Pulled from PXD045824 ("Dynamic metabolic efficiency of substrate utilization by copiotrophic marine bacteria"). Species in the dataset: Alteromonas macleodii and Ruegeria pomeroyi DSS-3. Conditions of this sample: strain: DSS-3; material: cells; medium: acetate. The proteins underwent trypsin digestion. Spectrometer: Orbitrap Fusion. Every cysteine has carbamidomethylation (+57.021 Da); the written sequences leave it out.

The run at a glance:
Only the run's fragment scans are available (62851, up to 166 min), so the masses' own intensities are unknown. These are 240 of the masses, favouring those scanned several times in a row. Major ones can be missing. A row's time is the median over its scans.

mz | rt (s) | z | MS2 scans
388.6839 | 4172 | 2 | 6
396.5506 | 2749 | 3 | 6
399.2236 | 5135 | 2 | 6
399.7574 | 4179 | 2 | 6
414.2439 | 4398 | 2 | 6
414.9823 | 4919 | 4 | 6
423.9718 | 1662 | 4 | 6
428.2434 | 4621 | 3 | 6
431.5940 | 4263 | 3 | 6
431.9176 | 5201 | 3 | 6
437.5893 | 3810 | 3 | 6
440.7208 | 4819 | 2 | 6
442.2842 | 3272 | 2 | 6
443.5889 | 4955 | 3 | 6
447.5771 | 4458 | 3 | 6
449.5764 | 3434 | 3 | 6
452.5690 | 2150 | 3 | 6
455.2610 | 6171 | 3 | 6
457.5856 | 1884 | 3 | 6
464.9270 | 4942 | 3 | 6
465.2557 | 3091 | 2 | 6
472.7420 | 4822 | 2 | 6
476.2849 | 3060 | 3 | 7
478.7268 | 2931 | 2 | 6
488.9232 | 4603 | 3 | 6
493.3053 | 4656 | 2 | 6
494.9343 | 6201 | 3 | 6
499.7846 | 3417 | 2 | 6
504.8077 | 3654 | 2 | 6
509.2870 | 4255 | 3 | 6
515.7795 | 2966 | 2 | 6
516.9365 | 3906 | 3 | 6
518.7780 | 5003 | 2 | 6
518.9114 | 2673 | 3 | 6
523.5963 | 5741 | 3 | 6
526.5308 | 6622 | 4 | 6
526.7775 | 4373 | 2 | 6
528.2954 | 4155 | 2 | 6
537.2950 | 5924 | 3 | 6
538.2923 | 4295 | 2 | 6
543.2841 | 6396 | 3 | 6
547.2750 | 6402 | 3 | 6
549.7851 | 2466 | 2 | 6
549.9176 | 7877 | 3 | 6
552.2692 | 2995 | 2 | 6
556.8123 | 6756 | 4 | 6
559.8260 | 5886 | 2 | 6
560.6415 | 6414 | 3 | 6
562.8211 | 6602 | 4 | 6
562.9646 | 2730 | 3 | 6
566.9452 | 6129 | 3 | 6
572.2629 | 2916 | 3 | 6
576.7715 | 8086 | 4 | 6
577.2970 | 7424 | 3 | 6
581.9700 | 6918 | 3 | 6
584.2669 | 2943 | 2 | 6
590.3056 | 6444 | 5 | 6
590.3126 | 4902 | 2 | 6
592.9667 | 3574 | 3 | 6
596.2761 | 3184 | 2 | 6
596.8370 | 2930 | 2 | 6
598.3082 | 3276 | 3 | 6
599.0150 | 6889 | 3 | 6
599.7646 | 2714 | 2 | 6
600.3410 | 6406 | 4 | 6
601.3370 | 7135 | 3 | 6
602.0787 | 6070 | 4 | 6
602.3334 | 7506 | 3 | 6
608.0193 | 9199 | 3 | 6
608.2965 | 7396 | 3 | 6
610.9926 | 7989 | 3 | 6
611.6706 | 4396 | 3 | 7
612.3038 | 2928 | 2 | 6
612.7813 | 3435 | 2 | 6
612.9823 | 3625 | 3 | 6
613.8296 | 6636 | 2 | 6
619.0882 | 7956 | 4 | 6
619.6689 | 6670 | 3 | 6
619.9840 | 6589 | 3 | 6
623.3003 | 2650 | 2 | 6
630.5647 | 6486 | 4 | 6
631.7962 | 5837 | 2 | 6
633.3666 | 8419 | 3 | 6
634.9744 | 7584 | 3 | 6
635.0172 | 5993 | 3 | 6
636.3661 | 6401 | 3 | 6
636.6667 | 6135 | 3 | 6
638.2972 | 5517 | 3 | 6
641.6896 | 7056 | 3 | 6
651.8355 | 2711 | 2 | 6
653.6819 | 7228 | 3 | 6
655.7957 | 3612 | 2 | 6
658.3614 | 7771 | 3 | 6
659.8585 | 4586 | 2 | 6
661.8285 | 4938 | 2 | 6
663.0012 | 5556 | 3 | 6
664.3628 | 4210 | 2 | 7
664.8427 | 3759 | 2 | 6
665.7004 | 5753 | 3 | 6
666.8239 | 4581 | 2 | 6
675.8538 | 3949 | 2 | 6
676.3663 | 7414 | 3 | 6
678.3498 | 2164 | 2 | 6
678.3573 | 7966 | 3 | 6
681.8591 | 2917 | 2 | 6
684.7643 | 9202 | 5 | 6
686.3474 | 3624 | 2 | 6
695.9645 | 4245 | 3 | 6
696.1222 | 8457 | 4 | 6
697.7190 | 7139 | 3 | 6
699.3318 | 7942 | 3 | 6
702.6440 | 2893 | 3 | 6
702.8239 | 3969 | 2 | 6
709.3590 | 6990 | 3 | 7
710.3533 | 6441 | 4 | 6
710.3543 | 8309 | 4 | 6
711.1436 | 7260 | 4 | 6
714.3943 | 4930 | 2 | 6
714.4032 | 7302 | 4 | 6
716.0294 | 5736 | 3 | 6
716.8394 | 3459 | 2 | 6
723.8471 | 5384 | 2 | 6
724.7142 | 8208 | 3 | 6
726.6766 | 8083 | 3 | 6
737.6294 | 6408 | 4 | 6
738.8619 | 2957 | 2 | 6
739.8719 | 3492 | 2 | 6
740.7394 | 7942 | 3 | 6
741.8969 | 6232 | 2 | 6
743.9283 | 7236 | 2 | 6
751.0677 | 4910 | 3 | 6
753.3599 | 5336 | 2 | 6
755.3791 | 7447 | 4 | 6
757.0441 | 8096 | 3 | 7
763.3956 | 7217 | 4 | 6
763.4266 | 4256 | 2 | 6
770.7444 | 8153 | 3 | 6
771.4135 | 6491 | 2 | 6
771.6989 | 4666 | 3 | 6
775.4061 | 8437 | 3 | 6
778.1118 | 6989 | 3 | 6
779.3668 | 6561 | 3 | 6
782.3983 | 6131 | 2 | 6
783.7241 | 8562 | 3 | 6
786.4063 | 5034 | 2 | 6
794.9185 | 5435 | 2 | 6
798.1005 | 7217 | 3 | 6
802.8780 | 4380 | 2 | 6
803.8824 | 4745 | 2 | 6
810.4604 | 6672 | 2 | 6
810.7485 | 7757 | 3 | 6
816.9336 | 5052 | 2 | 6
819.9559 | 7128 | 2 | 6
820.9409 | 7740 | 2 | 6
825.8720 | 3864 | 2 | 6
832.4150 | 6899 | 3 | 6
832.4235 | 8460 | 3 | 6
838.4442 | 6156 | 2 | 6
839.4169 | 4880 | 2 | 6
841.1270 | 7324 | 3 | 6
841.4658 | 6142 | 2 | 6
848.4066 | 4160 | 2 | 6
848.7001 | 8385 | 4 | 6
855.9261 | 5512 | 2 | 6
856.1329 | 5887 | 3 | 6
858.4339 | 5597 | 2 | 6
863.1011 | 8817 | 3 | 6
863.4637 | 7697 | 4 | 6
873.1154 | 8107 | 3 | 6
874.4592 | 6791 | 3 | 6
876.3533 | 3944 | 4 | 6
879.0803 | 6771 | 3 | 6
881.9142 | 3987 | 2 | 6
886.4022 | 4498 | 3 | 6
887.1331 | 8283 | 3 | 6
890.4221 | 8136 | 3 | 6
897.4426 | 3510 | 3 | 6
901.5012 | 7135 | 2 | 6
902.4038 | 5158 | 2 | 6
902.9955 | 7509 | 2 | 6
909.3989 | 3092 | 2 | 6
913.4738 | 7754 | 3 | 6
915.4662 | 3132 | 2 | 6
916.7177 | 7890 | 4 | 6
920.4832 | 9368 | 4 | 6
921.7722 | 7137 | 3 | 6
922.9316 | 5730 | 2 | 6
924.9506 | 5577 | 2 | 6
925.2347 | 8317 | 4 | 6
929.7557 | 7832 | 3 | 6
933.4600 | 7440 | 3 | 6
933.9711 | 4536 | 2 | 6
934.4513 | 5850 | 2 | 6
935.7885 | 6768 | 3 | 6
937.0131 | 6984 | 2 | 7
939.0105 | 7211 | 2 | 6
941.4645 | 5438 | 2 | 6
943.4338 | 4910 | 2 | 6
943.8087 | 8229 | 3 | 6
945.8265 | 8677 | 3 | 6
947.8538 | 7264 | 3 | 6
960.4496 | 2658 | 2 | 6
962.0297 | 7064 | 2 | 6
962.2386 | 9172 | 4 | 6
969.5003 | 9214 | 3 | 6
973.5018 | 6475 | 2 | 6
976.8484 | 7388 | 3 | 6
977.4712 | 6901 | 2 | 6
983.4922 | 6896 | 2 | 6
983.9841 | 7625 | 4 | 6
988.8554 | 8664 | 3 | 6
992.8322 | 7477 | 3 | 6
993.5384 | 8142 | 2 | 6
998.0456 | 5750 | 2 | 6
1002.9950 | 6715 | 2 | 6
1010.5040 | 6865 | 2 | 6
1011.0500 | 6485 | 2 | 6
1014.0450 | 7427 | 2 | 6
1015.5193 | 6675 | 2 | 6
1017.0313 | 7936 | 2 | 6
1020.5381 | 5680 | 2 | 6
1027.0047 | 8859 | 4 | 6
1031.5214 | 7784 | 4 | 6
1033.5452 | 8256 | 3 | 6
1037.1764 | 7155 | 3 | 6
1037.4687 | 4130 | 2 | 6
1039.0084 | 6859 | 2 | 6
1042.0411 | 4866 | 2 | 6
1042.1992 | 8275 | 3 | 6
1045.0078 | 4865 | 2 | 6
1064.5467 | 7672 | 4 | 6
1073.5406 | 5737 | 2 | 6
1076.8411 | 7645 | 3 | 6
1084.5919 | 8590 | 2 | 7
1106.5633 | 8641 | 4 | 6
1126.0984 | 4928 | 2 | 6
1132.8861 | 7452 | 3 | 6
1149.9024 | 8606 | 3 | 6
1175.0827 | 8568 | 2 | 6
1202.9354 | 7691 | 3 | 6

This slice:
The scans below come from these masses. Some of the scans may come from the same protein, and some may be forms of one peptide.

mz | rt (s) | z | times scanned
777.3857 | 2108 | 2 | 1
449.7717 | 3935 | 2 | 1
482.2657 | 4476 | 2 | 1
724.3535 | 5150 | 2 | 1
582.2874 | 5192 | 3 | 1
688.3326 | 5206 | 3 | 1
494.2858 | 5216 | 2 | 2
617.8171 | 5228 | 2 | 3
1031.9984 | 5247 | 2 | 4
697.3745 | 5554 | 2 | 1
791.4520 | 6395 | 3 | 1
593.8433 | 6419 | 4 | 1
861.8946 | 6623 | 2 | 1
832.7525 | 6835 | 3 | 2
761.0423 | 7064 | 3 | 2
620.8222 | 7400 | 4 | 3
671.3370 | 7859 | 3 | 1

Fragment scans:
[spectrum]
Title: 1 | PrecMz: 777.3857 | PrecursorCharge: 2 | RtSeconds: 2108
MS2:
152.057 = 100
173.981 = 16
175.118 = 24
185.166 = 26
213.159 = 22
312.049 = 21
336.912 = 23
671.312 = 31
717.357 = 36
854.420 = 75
Ions assigned:
* 175.12 = y1
* 717.36 = y8
* 854.42 = y9
* 213.16 = b2
* 185.17 = a2
Putative peptide: VLAYHDHSGAGAQAR picked at isotope +1
How sure: 90%

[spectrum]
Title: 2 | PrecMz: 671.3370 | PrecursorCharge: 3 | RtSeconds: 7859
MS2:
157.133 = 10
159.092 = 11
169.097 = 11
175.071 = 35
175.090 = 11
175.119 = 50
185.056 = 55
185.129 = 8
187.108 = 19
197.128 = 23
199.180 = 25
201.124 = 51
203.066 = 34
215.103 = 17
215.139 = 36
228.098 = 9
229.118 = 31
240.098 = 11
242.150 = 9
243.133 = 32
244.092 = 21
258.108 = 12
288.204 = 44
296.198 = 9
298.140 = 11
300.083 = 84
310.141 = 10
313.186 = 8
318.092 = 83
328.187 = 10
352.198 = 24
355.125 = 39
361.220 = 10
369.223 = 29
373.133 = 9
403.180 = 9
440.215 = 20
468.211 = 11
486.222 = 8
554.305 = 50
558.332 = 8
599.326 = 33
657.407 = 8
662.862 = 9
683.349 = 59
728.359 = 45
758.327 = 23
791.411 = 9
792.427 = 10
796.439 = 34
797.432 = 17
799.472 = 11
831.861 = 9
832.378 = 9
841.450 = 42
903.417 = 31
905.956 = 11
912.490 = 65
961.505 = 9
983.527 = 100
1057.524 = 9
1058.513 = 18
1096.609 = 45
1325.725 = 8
Ions assigned:
* 175.12 = y1
* 361.22 = y3
* 599.33 = y5
* 728.36 = y6
* 841.45 = y7
* 912.49 = y8
* 983.53 = y9
* 1096.61 = y10
* 662.86 = y12^2+
* 791.41 = y14^2+
* 203.07 = b2
* 318.09 = b3
* 185.06 = b2-18
* 300.08 = b3-18
* 175.07 = a2
* 157.13 = internal LA-28
* 169.10 = internal SV-18
* 185.13 = internal LA
* 187.11 = internal SV
* 201.12 = internal DI-28
* 215.14 = internal IE-28
* 229.12 = internal DI
* 240.10 = internal EQ-18
* 243.13 = internal IE
* 244.09 = internal QD
* 258.11 = internal EQ
* 355.13 = internal EQD-18
* 373.13 = internal EQD
* 486.22 = internal DIEQ
Putative peptide: DSDIEQDLLAALETHSVR
How sure: 99%

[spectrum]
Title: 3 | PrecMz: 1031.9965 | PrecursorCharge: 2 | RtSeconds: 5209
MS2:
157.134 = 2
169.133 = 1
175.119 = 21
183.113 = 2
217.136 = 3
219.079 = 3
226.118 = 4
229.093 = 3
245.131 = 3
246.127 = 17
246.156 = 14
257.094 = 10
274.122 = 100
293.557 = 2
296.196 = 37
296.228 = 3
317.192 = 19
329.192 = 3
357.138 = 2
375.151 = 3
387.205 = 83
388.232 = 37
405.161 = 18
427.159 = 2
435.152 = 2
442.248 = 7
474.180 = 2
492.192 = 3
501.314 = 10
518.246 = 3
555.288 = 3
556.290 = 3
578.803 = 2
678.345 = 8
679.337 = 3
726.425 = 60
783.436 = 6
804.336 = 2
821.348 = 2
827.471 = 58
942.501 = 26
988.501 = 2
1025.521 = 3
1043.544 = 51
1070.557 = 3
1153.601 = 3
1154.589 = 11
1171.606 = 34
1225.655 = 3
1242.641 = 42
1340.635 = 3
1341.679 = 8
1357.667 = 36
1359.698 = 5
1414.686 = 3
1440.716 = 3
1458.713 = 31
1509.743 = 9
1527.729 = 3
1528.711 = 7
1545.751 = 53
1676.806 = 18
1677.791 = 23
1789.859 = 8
Ions assigned:
* 175.12 = y1
* 246.16 = y2
* 317.19 = y3
* 388.23 = y4
* 501.31 = y5
* 726.43 = y7
* 827.47 = y8
* 942.50 = y9
* 1043.54 = y10
* 1171.61 = y11
* 1242.64 = y12
* 1357.67 = y13
* 679.34 = y13^2+
* 1458.71 = y14
* 1545.75 = y15
* 1789.86 = y17
* 274.12 = b2
* 387.21 = b3
* 518.25 = b4
* 821.35 = b7
* 1153.60 = y11-18
* 1340.64 = y13-17
* 1440.72 = y14-18
* 1527.73 = y15-18
* 1528.71 = y15-17
* 246.13 = a2
* 217.14 = internal LM-28
* 219.08 = internal MS
* 226.12 = internal PQ
* 245.13 = internal LM
* 375.15 = internal STDA
* 405.16 = internal CLM
* 435.15 = internal MSTD
* 492.19 = internal CLMS
Putative peptide: LCLMSTDAQTDTPQIAAAR
How sure: 99%

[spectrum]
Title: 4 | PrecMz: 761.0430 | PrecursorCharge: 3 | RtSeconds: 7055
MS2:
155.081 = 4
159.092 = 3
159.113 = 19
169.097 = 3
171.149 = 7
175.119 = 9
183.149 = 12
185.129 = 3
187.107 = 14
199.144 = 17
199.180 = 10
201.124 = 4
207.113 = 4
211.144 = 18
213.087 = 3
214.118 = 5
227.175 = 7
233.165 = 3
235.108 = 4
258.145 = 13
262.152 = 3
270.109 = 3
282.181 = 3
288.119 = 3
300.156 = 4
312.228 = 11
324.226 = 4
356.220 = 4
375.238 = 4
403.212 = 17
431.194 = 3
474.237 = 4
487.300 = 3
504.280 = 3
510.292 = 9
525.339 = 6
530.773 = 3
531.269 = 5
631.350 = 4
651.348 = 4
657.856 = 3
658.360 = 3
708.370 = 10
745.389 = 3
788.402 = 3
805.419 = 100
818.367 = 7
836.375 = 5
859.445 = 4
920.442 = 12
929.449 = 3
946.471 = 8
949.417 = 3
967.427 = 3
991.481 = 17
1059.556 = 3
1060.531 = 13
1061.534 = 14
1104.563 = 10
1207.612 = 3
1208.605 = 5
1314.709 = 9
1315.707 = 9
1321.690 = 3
Ions assigned:
* 175.12 = y1
* 262.15 = y2
* 375.24 = y3
* 504.28 = y4
* 651.35 = y5
* 708.37 = y6
* 805.42 = y7
* 403.21 = y7^2+
* 920.44 = y8
* 991.48 = y9
* 1104.56 = y10
* 1314.71 = y12
* 657.86 = y12^2+
* 187.11 = b2
* 258.15 = b3
* 836.38 = b9
* 967.43 = b10
* 788.40 = y7-17
* 169.10 = b2-18
* 474.24 = b5-18
* 818.37 = b9-18
* 949.42 = b10-18
* 159.11 = a2
* 155.08 = internal PG
* 183.15 = internal PL-28
* 185.13 = internal IA
* 199.18 = internal LI-28
* 201.12 = internal LS
* 207.11 = internal AY-28
* 211.14 = internal PL
* 213.09 = internal DP
* 227.18 = internal LI
* 235.11 = internal AY
* 270.11 = internal DPG
* 288.12 = internal ASE
* 300.16 = internal IAD
* 324.23 = internal PLI
* 431.19 = internal PGFE
* 510.29 = internal PLIAD
* 658.36 = y12^2+ 13C
* 1315.71 = y12 13C
Putative peptide: SVAYASEAGMPLIADPGFELSR
How sure: 99%

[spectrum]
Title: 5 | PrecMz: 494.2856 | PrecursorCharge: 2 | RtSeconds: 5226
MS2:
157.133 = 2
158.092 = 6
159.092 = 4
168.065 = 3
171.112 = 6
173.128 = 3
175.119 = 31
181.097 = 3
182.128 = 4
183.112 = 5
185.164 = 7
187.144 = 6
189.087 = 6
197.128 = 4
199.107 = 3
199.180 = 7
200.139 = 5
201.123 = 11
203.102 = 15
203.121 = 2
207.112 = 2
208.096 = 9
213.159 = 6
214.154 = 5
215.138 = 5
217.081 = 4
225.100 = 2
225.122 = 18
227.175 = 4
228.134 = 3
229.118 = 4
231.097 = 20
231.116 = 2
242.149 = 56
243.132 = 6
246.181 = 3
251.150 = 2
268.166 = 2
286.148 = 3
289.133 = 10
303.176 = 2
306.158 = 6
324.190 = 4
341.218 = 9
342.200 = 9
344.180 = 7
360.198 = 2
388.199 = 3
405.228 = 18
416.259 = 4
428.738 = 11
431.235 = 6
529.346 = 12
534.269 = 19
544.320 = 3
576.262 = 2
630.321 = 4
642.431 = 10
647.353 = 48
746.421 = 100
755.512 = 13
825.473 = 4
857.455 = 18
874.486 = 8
Ions assigned:
* 175.12 = y1
* 306.16 = y2
* 405.23 = y3
* 534.27 = y4
* 647.35 = y5
* 746.42 = y6
* 874.49 = y7
* 242.15 = b2
* 341.22 = b3
* 158.09 = y1-17
* 289.13 = y2-17
* 388.20 = y3-17
* 630.32 = y5-17
* 857.46 = y7-17
* 428.74 = y7-18^2+
* 225.12 = b2-17
* 324.19 = b3-17
* 214.15 = a2
* 185.16 = internal VL-28
* 200.14 = internal QV-28
* 201.12 = internal EV-28
* 203.12 = internal VM-28
* 213.16 = internal VL
* 215.14 = internal LE-28
* 228.13 = internal QV
* 229.12 = internal EV
* 231.12 = internal VM
* 243.13 = internal LE
* 342.20 = internal VLE
Putative peptide: LQVLEVMR
How sure: 99%
Likely also present: TELILLQR (2+), giving b2 231.10, y2 303.18, b3 344.18, y3 416.26, y4 529.35, y5 642.43, y6 755.51

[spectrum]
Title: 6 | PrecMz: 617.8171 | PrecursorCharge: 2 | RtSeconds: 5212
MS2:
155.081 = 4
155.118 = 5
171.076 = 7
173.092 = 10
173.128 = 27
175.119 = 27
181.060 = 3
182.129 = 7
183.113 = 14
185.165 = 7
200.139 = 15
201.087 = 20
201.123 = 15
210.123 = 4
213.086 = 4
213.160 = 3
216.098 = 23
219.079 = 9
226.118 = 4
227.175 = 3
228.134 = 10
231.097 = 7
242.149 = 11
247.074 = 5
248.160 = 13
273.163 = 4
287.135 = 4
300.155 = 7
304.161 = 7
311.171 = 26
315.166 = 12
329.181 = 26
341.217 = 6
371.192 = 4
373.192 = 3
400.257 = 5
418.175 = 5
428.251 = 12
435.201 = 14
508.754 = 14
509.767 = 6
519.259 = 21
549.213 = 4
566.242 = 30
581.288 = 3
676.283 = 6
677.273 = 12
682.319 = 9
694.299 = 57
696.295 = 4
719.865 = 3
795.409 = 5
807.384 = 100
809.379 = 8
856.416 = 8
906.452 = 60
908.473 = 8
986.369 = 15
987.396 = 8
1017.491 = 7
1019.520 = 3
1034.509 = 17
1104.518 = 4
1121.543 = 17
Ions assigned:
* 175.12 = y1
* 304.16 = y2
* 435.20 = y3
* 566.24 = y4
* 694.30 = y5
* 807.38 = y6
* 906.45 = y7
* 1034.51 = y8
* 1121.54 = y9
* 201.12 = b2
* 329.18 = b3
* 428.25 = b4
* 287.14 = y2-17
* 418.18 = y3-17
* 549.21 = y4-17
* 676.28 = y5-18
* 677.27 = y5-17
* 1017.49 = y8-17
* 508.75 = y8-18^2+
* 1104.52 = y9-17
* 183.11 = b2-18
* 311.17 = b3-18
* 173.13 = a2
* 400.26 = a4
* 185.17 = internal VI-28
* 200.14 = internal QV-28
* 213.16 = internal VI
* 216.10 = internal SQ
* 228.13 = internal QV
* 242.15 = internal IQ
* 315.17 = internal SQV
* 341.22 = internal QVI
* 373.19 = internal IQM
Putative peptide: LSQVIQMMER
How sure: 99%

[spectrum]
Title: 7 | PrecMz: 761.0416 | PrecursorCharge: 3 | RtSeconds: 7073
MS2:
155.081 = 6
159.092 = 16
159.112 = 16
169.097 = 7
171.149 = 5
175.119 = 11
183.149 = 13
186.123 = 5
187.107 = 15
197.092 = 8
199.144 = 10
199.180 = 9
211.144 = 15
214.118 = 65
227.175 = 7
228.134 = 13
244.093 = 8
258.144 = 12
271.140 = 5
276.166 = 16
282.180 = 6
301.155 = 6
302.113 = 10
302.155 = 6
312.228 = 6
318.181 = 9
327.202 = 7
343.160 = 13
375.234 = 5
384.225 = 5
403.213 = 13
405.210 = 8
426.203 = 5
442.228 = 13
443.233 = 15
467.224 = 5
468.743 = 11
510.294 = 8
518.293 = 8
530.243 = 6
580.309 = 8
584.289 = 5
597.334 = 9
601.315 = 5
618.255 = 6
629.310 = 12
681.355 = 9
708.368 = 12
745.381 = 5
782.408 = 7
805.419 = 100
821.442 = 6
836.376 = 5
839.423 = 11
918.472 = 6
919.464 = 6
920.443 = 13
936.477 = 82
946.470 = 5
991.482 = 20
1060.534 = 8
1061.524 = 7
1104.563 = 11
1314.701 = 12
Same precursor as scan 4 and at about the same time. Shared peaks include that scan's y3, y6, y7, y7^2+, y8, y9, y10 and y12.
Ions assigned:
* 175.12 = y1
* 375.23 = y3
* 708.37 = y6
* 805.42 = y7
* 403.21 = y7^2+
* 920.44 = y8
* 991.48 = y9
* 1104.56 = y10
* 1314.70 = y12
* 187.11 = b2
* 258.14 = b3
* 836.38 = b9
* 169.10 = b2-18
* 159.11 = a2
* 405.21 = internal VAYA
* 510.29 = internal PLIAD
Putative peptide: SVAYASEAGMPLIADPGFELSR
How sure: 99%

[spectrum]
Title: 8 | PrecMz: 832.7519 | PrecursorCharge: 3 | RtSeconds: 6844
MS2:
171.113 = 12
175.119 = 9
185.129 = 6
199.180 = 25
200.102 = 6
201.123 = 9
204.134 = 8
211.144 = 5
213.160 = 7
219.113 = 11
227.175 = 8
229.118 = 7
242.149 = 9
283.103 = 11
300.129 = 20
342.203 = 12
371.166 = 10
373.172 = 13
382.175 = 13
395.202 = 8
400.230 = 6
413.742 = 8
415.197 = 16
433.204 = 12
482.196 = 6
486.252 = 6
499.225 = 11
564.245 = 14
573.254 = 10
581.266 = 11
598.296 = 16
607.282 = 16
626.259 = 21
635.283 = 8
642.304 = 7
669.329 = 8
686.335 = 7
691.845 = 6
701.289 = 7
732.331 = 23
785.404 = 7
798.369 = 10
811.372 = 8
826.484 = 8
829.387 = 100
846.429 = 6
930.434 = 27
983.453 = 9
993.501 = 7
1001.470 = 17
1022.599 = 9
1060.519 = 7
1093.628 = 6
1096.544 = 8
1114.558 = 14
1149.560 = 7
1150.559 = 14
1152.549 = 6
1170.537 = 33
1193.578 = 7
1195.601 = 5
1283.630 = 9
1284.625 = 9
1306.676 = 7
Ions assigned: none made
Putative peptide: no reliable match

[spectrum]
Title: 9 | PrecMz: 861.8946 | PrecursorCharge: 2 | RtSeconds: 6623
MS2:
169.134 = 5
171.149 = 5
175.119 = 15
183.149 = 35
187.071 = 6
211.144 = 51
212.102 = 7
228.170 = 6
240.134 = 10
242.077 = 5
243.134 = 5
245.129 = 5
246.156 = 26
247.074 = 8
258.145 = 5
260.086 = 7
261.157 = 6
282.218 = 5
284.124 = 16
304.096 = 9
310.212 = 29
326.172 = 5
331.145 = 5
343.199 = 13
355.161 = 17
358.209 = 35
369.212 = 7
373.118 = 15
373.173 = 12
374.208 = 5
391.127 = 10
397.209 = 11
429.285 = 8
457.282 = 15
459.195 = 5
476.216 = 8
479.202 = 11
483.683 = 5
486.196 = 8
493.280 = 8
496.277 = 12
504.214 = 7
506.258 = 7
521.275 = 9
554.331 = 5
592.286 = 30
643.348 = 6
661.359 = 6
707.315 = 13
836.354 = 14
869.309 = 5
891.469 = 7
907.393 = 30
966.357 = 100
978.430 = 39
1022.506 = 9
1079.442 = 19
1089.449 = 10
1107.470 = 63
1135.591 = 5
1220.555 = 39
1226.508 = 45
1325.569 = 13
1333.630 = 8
Ions assigned:
* 175.12 = y1
* 246.16 = y2
* 869.31 = y7
* 966.36 = y8
* 483.68 = y8^2+
* 1079.44 = y9
* 1226.51 = y10
* 1325.57 = y11
* 187.07 = b2
* 284.12 = b3
* 397.21 = b4
* 496.28 = b5
* 643.35 = b6
* 369.21 = a4
* 310.21 = internal PLV
* 457.28 = internal PLVF
Putative peptide: GEPLVFLPGMCCDAR picked at isotope +1
How sure: 99%

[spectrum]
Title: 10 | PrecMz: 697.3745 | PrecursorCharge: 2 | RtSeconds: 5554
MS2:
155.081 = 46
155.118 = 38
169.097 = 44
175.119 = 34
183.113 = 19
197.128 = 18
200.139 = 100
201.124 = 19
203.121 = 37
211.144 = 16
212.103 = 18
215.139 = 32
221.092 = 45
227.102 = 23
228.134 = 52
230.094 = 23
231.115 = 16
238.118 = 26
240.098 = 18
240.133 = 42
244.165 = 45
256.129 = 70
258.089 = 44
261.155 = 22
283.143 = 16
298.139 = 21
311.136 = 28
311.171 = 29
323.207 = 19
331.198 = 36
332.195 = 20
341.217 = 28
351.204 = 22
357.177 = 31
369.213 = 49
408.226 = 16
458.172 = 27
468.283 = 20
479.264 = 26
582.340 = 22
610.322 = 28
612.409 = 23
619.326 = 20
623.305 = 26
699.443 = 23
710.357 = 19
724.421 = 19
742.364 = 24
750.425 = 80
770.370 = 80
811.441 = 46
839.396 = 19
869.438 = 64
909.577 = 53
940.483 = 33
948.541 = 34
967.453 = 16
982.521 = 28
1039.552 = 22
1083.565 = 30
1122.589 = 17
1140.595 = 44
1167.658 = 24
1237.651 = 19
Ions assigned:
* 244.17 = y2
* 331.20 = y3
* 623.31 = y5
* 770.37 = y6
* 869.44 = y7
* 982.52 = y8
* 1083.57 = y9
* 1140.60 = y10
* 1237.65 = y11
* 619.33 = y11^2+
* 311.17 = b4
* 1122.59 = y10-18
* 610.32 = y11-18^2+
* 238.12 = internal PGT-18
* 256.13 = internal PGT
* 369.21 = internal PGTL
* 468.28 = internal PGTLV
Putative peptide: GVPGTLVFYESPK
How sure: 99%
Likely also present: NIEEPISPALLAK (2+), giving b2 228.13, b3 357.18, y6 612.41, y7 699.44, y9 909.58, y11 1167.66

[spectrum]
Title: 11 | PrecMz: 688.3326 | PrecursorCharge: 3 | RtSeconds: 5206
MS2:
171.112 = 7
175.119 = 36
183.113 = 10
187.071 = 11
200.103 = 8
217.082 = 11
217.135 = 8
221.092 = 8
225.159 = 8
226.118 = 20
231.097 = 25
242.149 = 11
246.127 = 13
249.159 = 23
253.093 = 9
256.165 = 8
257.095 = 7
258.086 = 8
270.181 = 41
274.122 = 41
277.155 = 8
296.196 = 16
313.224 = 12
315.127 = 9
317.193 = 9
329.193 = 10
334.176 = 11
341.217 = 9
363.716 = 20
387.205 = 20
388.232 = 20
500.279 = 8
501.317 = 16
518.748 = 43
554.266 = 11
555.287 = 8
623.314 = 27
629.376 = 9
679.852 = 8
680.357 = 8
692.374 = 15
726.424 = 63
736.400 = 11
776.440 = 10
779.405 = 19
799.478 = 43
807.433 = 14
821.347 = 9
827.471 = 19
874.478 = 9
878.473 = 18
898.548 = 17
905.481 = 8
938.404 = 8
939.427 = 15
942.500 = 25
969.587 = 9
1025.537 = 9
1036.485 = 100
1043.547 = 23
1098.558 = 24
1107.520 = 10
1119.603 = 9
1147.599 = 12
Same neutral mass as scan 3, at another charge and at about the same time. Recurring here: scan 3's y1, y3, y4, y5, y7, y8, y9 and y10.
Ions assigned:
* 175.12 = y1
* 317.19 = y3
* 388.23 = y4
* 501.32 = y5
* 629.38 = y6
* 726.42 = y7
* 363.72 = y7^2+
* 827.47 = y8
* 942.50 = y9
* 1043.55 = y10
* 274.12 = b2
* 387.21 = b3
* 821.35 = b7
* 1025.54 = y10-18
* 246.13 = a2
* 256.17 = internal IAA
* 315.13 = internal DAQ
Putative peptide: LCLMSTDAQTDTPQIAAAR
How sure: 99%

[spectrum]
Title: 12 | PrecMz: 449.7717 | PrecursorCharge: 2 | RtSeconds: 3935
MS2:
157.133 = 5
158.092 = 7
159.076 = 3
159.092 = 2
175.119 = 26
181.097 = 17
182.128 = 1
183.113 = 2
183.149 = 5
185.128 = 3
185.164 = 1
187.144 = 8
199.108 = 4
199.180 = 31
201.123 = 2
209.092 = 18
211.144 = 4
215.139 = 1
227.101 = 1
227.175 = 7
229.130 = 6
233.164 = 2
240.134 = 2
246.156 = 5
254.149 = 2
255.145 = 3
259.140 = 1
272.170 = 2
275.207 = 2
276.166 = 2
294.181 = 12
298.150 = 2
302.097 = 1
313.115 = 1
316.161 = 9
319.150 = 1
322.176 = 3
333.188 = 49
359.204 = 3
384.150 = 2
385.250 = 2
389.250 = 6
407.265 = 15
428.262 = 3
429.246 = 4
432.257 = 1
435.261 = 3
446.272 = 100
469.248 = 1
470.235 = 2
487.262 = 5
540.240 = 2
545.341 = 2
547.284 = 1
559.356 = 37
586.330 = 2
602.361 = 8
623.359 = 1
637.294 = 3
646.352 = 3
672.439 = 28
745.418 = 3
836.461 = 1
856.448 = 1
Ions assigned:
* 175.12 = y1
* 246.16 = y2
* 333.19 = y3
* 446.27 = y4
* 559.36 = y5
* 672.44 = y6
* 385.25 = y7^2+
* 227.10 = b2
* 158.09 = y1-17
* 229.13 = y2-17
* 316.16 = y3-17
* 428.26 = y4-18
* 429.25 = y4-17
* 209.09 = b2-18
* 322.18 = b3-18
* 435.26 = b4-18
* 199.11 = a2
* 159.08 = internal SA
* 183.11 = internal IS-18
* 183.15 = internal PL-28
* 199.18 = internal LI-28
* 201.12 = internal IS
* 211.14 = internal PL
* 227.18 = internal LI
Putative peptide: EPLIISAR
How sure: 99%
Likely also present: TLGGFQVVDREK (3+), giving b2 215.14, y3 432.26, y4 547.28, y5 646.35, y6 745.42

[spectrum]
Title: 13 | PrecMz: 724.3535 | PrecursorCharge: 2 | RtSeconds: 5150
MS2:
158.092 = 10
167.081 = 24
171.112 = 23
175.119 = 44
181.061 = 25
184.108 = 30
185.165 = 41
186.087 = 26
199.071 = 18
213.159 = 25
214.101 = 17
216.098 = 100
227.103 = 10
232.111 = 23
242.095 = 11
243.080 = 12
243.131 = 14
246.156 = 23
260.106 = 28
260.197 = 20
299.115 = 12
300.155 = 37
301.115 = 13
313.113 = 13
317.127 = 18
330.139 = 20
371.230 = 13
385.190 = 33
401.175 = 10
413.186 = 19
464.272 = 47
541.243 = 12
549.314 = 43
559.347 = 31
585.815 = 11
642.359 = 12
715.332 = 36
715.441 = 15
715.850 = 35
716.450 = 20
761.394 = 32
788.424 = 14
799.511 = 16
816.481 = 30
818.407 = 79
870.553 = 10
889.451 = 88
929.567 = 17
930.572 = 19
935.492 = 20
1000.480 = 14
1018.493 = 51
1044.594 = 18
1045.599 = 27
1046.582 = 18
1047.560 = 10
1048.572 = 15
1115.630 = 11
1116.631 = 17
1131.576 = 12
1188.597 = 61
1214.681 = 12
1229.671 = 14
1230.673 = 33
Ions assigned:
* 175.12 = y1
* 549.31 = y4
* 761.39 = y6
* 818.41 = y7
* 889.45 = y8
* 1018.49 = y9
* 1131.58 = y10
* 1188.60 = y11
* 260.11 = b2
* 317.13 = b3
* 158.09 = y1-17
* 1000.48 = y9-18
* 242.10 = b2-18
* 243.08 = b2-17
* 299.12 = b3-18
* 413.19 = b4-17
* 541.24 = b5-18
* 232.11 = a2
* 300.16 = internal GLE
Putative peptide: QMGLEAGPDQFVR
How sure: 99%

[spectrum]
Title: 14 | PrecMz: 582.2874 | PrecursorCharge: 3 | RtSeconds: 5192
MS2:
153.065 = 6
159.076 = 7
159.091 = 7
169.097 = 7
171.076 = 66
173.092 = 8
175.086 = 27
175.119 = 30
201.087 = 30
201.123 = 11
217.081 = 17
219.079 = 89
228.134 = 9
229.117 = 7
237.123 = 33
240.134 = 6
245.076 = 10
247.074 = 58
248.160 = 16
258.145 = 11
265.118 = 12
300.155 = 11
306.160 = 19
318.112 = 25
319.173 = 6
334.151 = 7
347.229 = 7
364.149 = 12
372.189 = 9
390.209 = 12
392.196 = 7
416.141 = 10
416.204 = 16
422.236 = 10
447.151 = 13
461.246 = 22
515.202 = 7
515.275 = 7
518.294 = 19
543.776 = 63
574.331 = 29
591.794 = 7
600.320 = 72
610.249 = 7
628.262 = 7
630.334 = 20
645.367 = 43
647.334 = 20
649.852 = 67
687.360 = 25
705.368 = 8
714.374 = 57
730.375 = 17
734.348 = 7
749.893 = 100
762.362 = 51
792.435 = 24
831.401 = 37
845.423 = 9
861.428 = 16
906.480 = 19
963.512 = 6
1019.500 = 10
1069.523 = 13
Ions assigned:
* 175.12 = y1
* 687.36 = y6
* 422.24 = y7^2+
* 543.78 = y10^2+
* 600.32 = y11^2+
* 649.85 = y12^2+
* 714.37 = y13^2+
* 749.89 = y14^2+
* 247.07 = b2
* 318.11 = b3
* 447.15 = b4
* 1069.52 = y10-17
* 705.37 = y13-18^2+
* 219.08 = a2
* 169.10 = internal PA
* 173.09 = internal AE-28
* 201.09 = internal AE
* 201.12 = internal EV-28
* 228.13 = internal LGG
* 229.12 = internal EV
* 240.13 = internal PAA
* 300.16 = internal AEV
Putative peptide: DMAEVLGGERPAALCR
How sure: 99%
Likely also present: TYSEFVSAVDEGNVTK (3+), giving y2 248.16, b2 265.12, y3 347.23, y5 518.29, b5 628.26, y6 647.33, y7 762.36, y8 861.43, y10 1019.50

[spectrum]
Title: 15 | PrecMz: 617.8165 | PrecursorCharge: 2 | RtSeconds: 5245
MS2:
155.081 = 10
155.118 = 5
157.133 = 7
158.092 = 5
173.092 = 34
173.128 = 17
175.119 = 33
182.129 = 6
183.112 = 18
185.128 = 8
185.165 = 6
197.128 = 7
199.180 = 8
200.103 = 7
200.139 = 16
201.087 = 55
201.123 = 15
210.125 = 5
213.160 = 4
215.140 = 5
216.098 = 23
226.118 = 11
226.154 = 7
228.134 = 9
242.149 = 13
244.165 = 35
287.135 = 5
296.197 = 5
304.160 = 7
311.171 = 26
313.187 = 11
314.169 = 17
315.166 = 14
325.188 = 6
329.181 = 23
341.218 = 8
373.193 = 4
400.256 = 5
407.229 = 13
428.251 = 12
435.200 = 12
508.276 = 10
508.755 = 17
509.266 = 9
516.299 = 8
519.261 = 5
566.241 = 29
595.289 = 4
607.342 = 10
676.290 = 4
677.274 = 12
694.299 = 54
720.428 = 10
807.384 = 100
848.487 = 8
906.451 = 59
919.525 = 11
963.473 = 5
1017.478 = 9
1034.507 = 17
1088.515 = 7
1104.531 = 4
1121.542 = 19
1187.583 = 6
Same precursor as scan 6. Recurring here: scan 6's y2, y3, y4, y5, y6, y7, y8 and y9.
Ions assigned:
* 175.12 = y1
* 304.16 = y2
* 435.20 = y3
* 566.24 = y4
* 694.30 = y5
* 807.38 = y6
* 906.45 = y7
* 1034.51 = y8
* 1121.54 = y9
* 201.12 = b2
* 329.18 = b3
* 428.25 = b4
* 158.09 = y1-17
* 287.14 = y2-17
* 676.29 = y5-18
* 677.27 = y5-17
* 1017.48 = y8-17
* 508.76 = y8-18^2+
* 183.11 = b2-18
* 311.17 = b3-18
* 173.13 = a2
* 400.26 = a4
* 185.17 = internal VI-28
* 200.14 = internal QV-28
* 213.16 = internal VI
* 216.10 = internal SQ
* 228.13 = internal QV
* 242.15 = internal IQ
* 315.17 = internal SQV
* 341.22 = internal QVI
* 373.19 = internal IQM
Putative peptide: LSQVIQMMER
How sure: 99%
Likely also present: AELAQLVTYPK (2+), giving b2 201.09, y2 244.17, b3 314.17, y3 407.23, y4 508.28, y5 607.34, y6 720.43, y7 848.49, y8 919.53

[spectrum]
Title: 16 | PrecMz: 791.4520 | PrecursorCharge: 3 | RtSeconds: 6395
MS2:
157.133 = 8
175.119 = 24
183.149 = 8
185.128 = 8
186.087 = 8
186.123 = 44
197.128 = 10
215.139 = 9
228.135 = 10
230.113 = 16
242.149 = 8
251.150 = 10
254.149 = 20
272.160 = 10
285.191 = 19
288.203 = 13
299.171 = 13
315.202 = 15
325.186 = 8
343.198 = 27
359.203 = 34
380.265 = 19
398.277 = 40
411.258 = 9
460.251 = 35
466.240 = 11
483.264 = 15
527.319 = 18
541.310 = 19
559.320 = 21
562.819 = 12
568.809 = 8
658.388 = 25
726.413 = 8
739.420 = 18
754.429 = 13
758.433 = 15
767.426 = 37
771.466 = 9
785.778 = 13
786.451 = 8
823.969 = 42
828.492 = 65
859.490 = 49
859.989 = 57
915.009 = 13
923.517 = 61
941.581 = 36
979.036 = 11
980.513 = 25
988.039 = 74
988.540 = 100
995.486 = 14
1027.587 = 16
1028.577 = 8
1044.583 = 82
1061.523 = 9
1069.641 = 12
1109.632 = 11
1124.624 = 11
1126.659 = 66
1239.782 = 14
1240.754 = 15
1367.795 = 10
Ions assigned:
* 175.12 = y1
* 483.26 = y5
* 980.51 = y10
* 568.81 = y11^2+
* 767.43 = y15^2+
* 823.97 = y16^2+
* 859.49 = y17^2+
* 923.52 = y18^2+
* 988.04 = y19^2+
* 1044.58 = y20^2+
* 739.42 = y21^3+
* 758.43 = y22^3+
* 285.19 = b3
* 398.28 = b4
* 527.32 = b5
* 726.41 = b7
* 466.24 = y5-17
* 915.01 = y18-17^2+
* 979.04 = y19-18^2+
* 380.27 = b4-18
* 785.78 = precursor-17^3+
* 157.13 = internal AL-28
* 185.13 = internal AL
* 186.09 = internal GQ
* 186.12 = internal GK
* 228.14 = internal QV
* 242.15 = internal ALG
* 254.15 = internal SLA-18
* 272.16 = internal SLA
* 299.17 = internal LGQ
* 859.99 = y17^2+ 13C
* 988.54 = y19^2+ 13C
Putative peptide: VGKLEQALGQVLRPESLAPGPGR
How sure: 99%

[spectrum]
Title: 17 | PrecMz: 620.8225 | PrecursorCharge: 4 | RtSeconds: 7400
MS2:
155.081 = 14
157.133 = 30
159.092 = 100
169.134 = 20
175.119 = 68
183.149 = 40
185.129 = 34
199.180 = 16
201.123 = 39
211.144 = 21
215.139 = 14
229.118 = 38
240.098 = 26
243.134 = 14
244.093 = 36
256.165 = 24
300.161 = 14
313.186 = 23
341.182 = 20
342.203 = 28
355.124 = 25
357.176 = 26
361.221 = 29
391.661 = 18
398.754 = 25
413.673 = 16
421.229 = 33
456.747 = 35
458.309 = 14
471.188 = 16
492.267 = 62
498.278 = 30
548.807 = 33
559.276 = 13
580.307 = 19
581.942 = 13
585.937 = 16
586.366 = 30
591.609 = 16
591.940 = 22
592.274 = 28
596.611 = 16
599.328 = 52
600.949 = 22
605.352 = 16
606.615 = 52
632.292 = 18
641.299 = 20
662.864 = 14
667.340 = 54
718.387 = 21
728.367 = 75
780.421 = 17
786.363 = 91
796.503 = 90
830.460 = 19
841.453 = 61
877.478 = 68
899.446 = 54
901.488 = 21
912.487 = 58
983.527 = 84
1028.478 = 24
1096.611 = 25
Compared with scan 2, the neutral mass is about 468.27 Da heavier. The peaks in common include scan 2's y3, y5, y6, y7, y8, y9, y10 and y12^2+. Shifted by that mass: scan 2's b3 to 786.36 (b8 here).
Ions assigned:
* 175.12 = y1
* 361.22 = y3
* 498.28 = y4
* 599.33 = y5
* 728.37 = y6
* 841.45 = y7
* 421.23 = y7^2+
* 912.49 = y8
* 456.75 = y8^2+
* 983.53 = y9
* 492.27 = y9^2+
* 1096.61 = y10
* 548.81 = y10^2+
* 605.35 = y11^2+
* 662.86 = y12^2+
* 341.18 = b4
* 786.36 = b8
* 899.45 = b9
* 718.39 = y13-17^2+
* 313.19 = a4
* 155.08 = internal GP
* 157.13 = internal LA-28
* 185.13 = internal LA
* 201.12 = internal DI-28
* 215.14 = internal IE-28
* 229.12 = internal DI
* 243.13 = internal IE
* 244.09 = internal QD
* 256.17 = internal LAA
* 342.20 = internal DLL
* 357.18 = internal QDL
Putative peptide: SGPVKDSDIEQDLLAALETHSVR
How sure: 99%

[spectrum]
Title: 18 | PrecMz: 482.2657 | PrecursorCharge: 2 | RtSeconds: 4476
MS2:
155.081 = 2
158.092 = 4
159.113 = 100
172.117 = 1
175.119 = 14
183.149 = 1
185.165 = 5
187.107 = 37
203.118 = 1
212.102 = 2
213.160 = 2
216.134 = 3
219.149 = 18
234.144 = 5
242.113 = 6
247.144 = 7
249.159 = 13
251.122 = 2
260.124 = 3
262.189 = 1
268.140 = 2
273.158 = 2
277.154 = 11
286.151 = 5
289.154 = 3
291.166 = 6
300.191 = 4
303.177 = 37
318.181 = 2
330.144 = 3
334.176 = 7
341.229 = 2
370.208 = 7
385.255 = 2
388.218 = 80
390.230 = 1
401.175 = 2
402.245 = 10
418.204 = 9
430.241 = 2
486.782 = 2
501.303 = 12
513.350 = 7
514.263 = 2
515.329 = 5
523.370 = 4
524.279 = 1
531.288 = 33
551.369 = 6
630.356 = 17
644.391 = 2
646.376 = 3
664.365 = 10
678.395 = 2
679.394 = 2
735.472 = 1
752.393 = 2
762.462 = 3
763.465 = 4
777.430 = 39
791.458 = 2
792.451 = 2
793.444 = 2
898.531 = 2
Ions assigned:
* 175.12 = y1
* 303.18 = y3
* 418.20 = y4
* 531.29 = y5
* 630.36 = y6
* 777.43 = y7
* 187.11 = b2
* 334.18 = b3
* 158.09 = y1-17
* 286.15 = y3-17
* 401.18 = y4-17
* 514.26 = y5-17
* 430.24 = y8-17^2+
* 159.11 = a2
* 185.17 = internal VI-28
* 213.16 = internal VI
* 219.15 = internal VF-28
* 247.14 = internal VF
Putative peptide: SVFVIDGAR
How sure: 99%
Likely also present: SVLYIPGSK (2+), giving y2 234.14, y3 291.17, b3 300.19, y4 388.22, y5 501.30, y6 664.37

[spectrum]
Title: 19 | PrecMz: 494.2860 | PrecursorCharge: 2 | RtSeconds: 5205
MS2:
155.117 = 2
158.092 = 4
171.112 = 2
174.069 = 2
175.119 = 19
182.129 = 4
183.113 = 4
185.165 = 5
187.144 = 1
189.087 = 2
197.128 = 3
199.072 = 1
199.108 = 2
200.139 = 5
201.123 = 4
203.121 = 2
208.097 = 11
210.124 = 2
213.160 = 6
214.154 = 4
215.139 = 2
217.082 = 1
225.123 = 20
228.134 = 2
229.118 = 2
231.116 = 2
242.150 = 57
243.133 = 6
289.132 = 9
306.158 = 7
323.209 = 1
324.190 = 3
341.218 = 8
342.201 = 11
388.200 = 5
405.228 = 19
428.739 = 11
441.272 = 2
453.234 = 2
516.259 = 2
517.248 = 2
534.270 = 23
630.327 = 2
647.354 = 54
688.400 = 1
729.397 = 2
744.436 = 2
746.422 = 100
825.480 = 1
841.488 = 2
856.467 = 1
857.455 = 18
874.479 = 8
Same precursor as scan 5 and at about the same time. Recurring here: that scan's b3, y1, y2, y3, y4, y5, y6 and y7.
Ions assigned:
* 175.12 = y1
* 306.16 = y2
* 405.23 = y3
* 534.27 = y4
* 647.35 = y5
* 746.42 = y6
* 874.48 = y7
* 242.15 = b2
* 341.22 = b3
* 158.09 = y1-17
* 289.13 = y2-17
* 388.20 = y3-17
* 516.26 = y4-18
* 517.25 = y4-17
* 630.33 = y5-17
* 729.40 = y6-17
* 856.47 = y7-18
* 857.46 = y7-17
* 428.74 = y7-18^2+
* 225.12 = b2-17
* 323.21 = b3-18
* 324.19 = b3-17
* 214.15 = a2
* 185.17 = internal VL-28
* 200.14 = internal QV-28
* 201.12 = internal EV-28
* 203.12 = internal VM-28
* 213.16 = internal VL
* 215.14 = internal LE-28
* 228.13 = internal QV
* 229.12 = internal EV
* 231.12 = internal VM
* 243.13 = internal LE
* 342.20 = internal VLE
* 441.27 = internal VLEV
Putative peptide: LQVLEVMR
How sure: 99%

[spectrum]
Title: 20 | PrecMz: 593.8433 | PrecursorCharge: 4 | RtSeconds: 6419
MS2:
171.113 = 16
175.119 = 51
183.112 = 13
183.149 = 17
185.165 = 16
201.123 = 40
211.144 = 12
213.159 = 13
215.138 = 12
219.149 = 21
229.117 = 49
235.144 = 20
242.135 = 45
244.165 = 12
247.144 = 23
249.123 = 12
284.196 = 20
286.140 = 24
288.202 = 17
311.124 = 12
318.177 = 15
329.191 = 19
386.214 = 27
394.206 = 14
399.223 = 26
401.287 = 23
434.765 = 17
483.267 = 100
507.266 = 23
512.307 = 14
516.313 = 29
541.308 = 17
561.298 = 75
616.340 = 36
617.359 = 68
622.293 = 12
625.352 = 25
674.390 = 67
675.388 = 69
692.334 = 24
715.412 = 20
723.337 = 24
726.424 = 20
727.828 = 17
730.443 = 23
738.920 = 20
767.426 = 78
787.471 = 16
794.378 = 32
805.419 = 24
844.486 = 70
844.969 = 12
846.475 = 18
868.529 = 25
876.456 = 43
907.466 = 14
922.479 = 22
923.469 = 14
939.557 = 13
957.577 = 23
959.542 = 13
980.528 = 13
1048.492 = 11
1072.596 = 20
The same neutral mass as scan 16, at another charge and at about the same time. Shared peaks include that scan's b7, y1, y5, y10 and y15^2+.
Ions assigned:
* 175.12 = y1
* 329.19 = y3
* 386.21 = y4
* 483.27 = y5
* 242.14 = y5^2+
* 980.53 = y10
* 625.35 = y12^2+
* 738.92 = y14^2+
* 767.43 = y15^2+
* 726.42 = b7
* 616.34 = y12-18^2+
* 844.49 = b16-18^2+
* 844.97 = b16-17^2+
Putative peptide: VGKLEQALGQVLRPESLAPGPGR
How sure: 90%
Likely also present: AKEFELSDGALTDIIR (3+), giving y2 288.20, y3 401.29, y4 516.31, y5 617.36, y6 730.44, b10 1048.49

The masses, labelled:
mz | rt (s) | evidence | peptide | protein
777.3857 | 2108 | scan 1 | VLAYHDHSGAGAQAR picked at isotope +1 | rsmI
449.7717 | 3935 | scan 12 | EPLIISAR | Hydrolase, alpha/beta fold family (Q5LTX1)
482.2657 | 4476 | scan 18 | SVFVIDGAR | Transcriptional regulator, AraC family (Q5LS29)
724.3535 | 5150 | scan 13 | QMGLEAGPDQFVR | Hydrolase, alpha/beta fold family (Q5LTX1)
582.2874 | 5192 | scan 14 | DMAEVLGGERPAALCR | rsmI
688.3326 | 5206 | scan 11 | LCLMSTDAQTDTPQIAAAR | Hydrolase, alpha/beta fold family (Q5LTX1)
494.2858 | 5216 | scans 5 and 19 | LQVLEVMR | Hydrolase, alpha/beta fold family (Q5LTX1)
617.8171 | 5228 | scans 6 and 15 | LSQVIQMMER | Transcriptional regulator, AraC family (Q5LS29)
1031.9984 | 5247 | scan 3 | LCLMSTDAQTDTPQIAAAR | Hydrolase, alpha/beta fold family (Q5LTX1)
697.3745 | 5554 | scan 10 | GVPGTLVFYESPK | rsmI
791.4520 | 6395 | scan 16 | VGKLEQALGQVLRPESLAPGPGR | Hydrolase, alpha/beta fold family (Q5LTX1)
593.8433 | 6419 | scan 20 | VGKLEQALGQVLRPESLAPGPGR | Hydrolase, alpha/beta fold family (Q5LTX1)
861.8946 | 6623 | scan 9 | GEPLVFLPGMCCDAR picked at isotope +1 | Hydrolase, alpha/beta fold family (Q5LTX1)
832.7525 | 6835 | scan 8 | unknown | -
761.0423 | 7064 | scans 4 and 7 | SVAYASEAGMPLIADPGFELSR | rsmI
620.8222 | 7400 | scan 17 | SGPVKDSDIEQDLLAALETHSVR | rsmI
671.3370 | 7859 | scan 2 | DSDIEQDLLAALETHSVR | rsmI

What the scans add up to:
- Scans 1, 2, 4, 7, 10, 14 and 17: 6 peptides of Ribosomal RNA small subunit methyltransferase I (rsmI, Q5LWE3). These scans cover residues 63-77, 87-108, 162-174, 182-197 and 236-258 of its 285 residues.
- Scans 3, 5, 9, 11, 12, 13, 16, 19 and 20: 6 peptides of Hydrolase, alpha/beta fold family (SPO1289, Q5LTX1). These scans cover residues 2-16 and 83-153 of its 234 residues.
- Scans 6, 15 and 18: 2 peptides of Transcriptional regulator, AraC family (SPO1941, Q5LS29). These scans cover residues 151-159 and 219-228 of its 325 residues.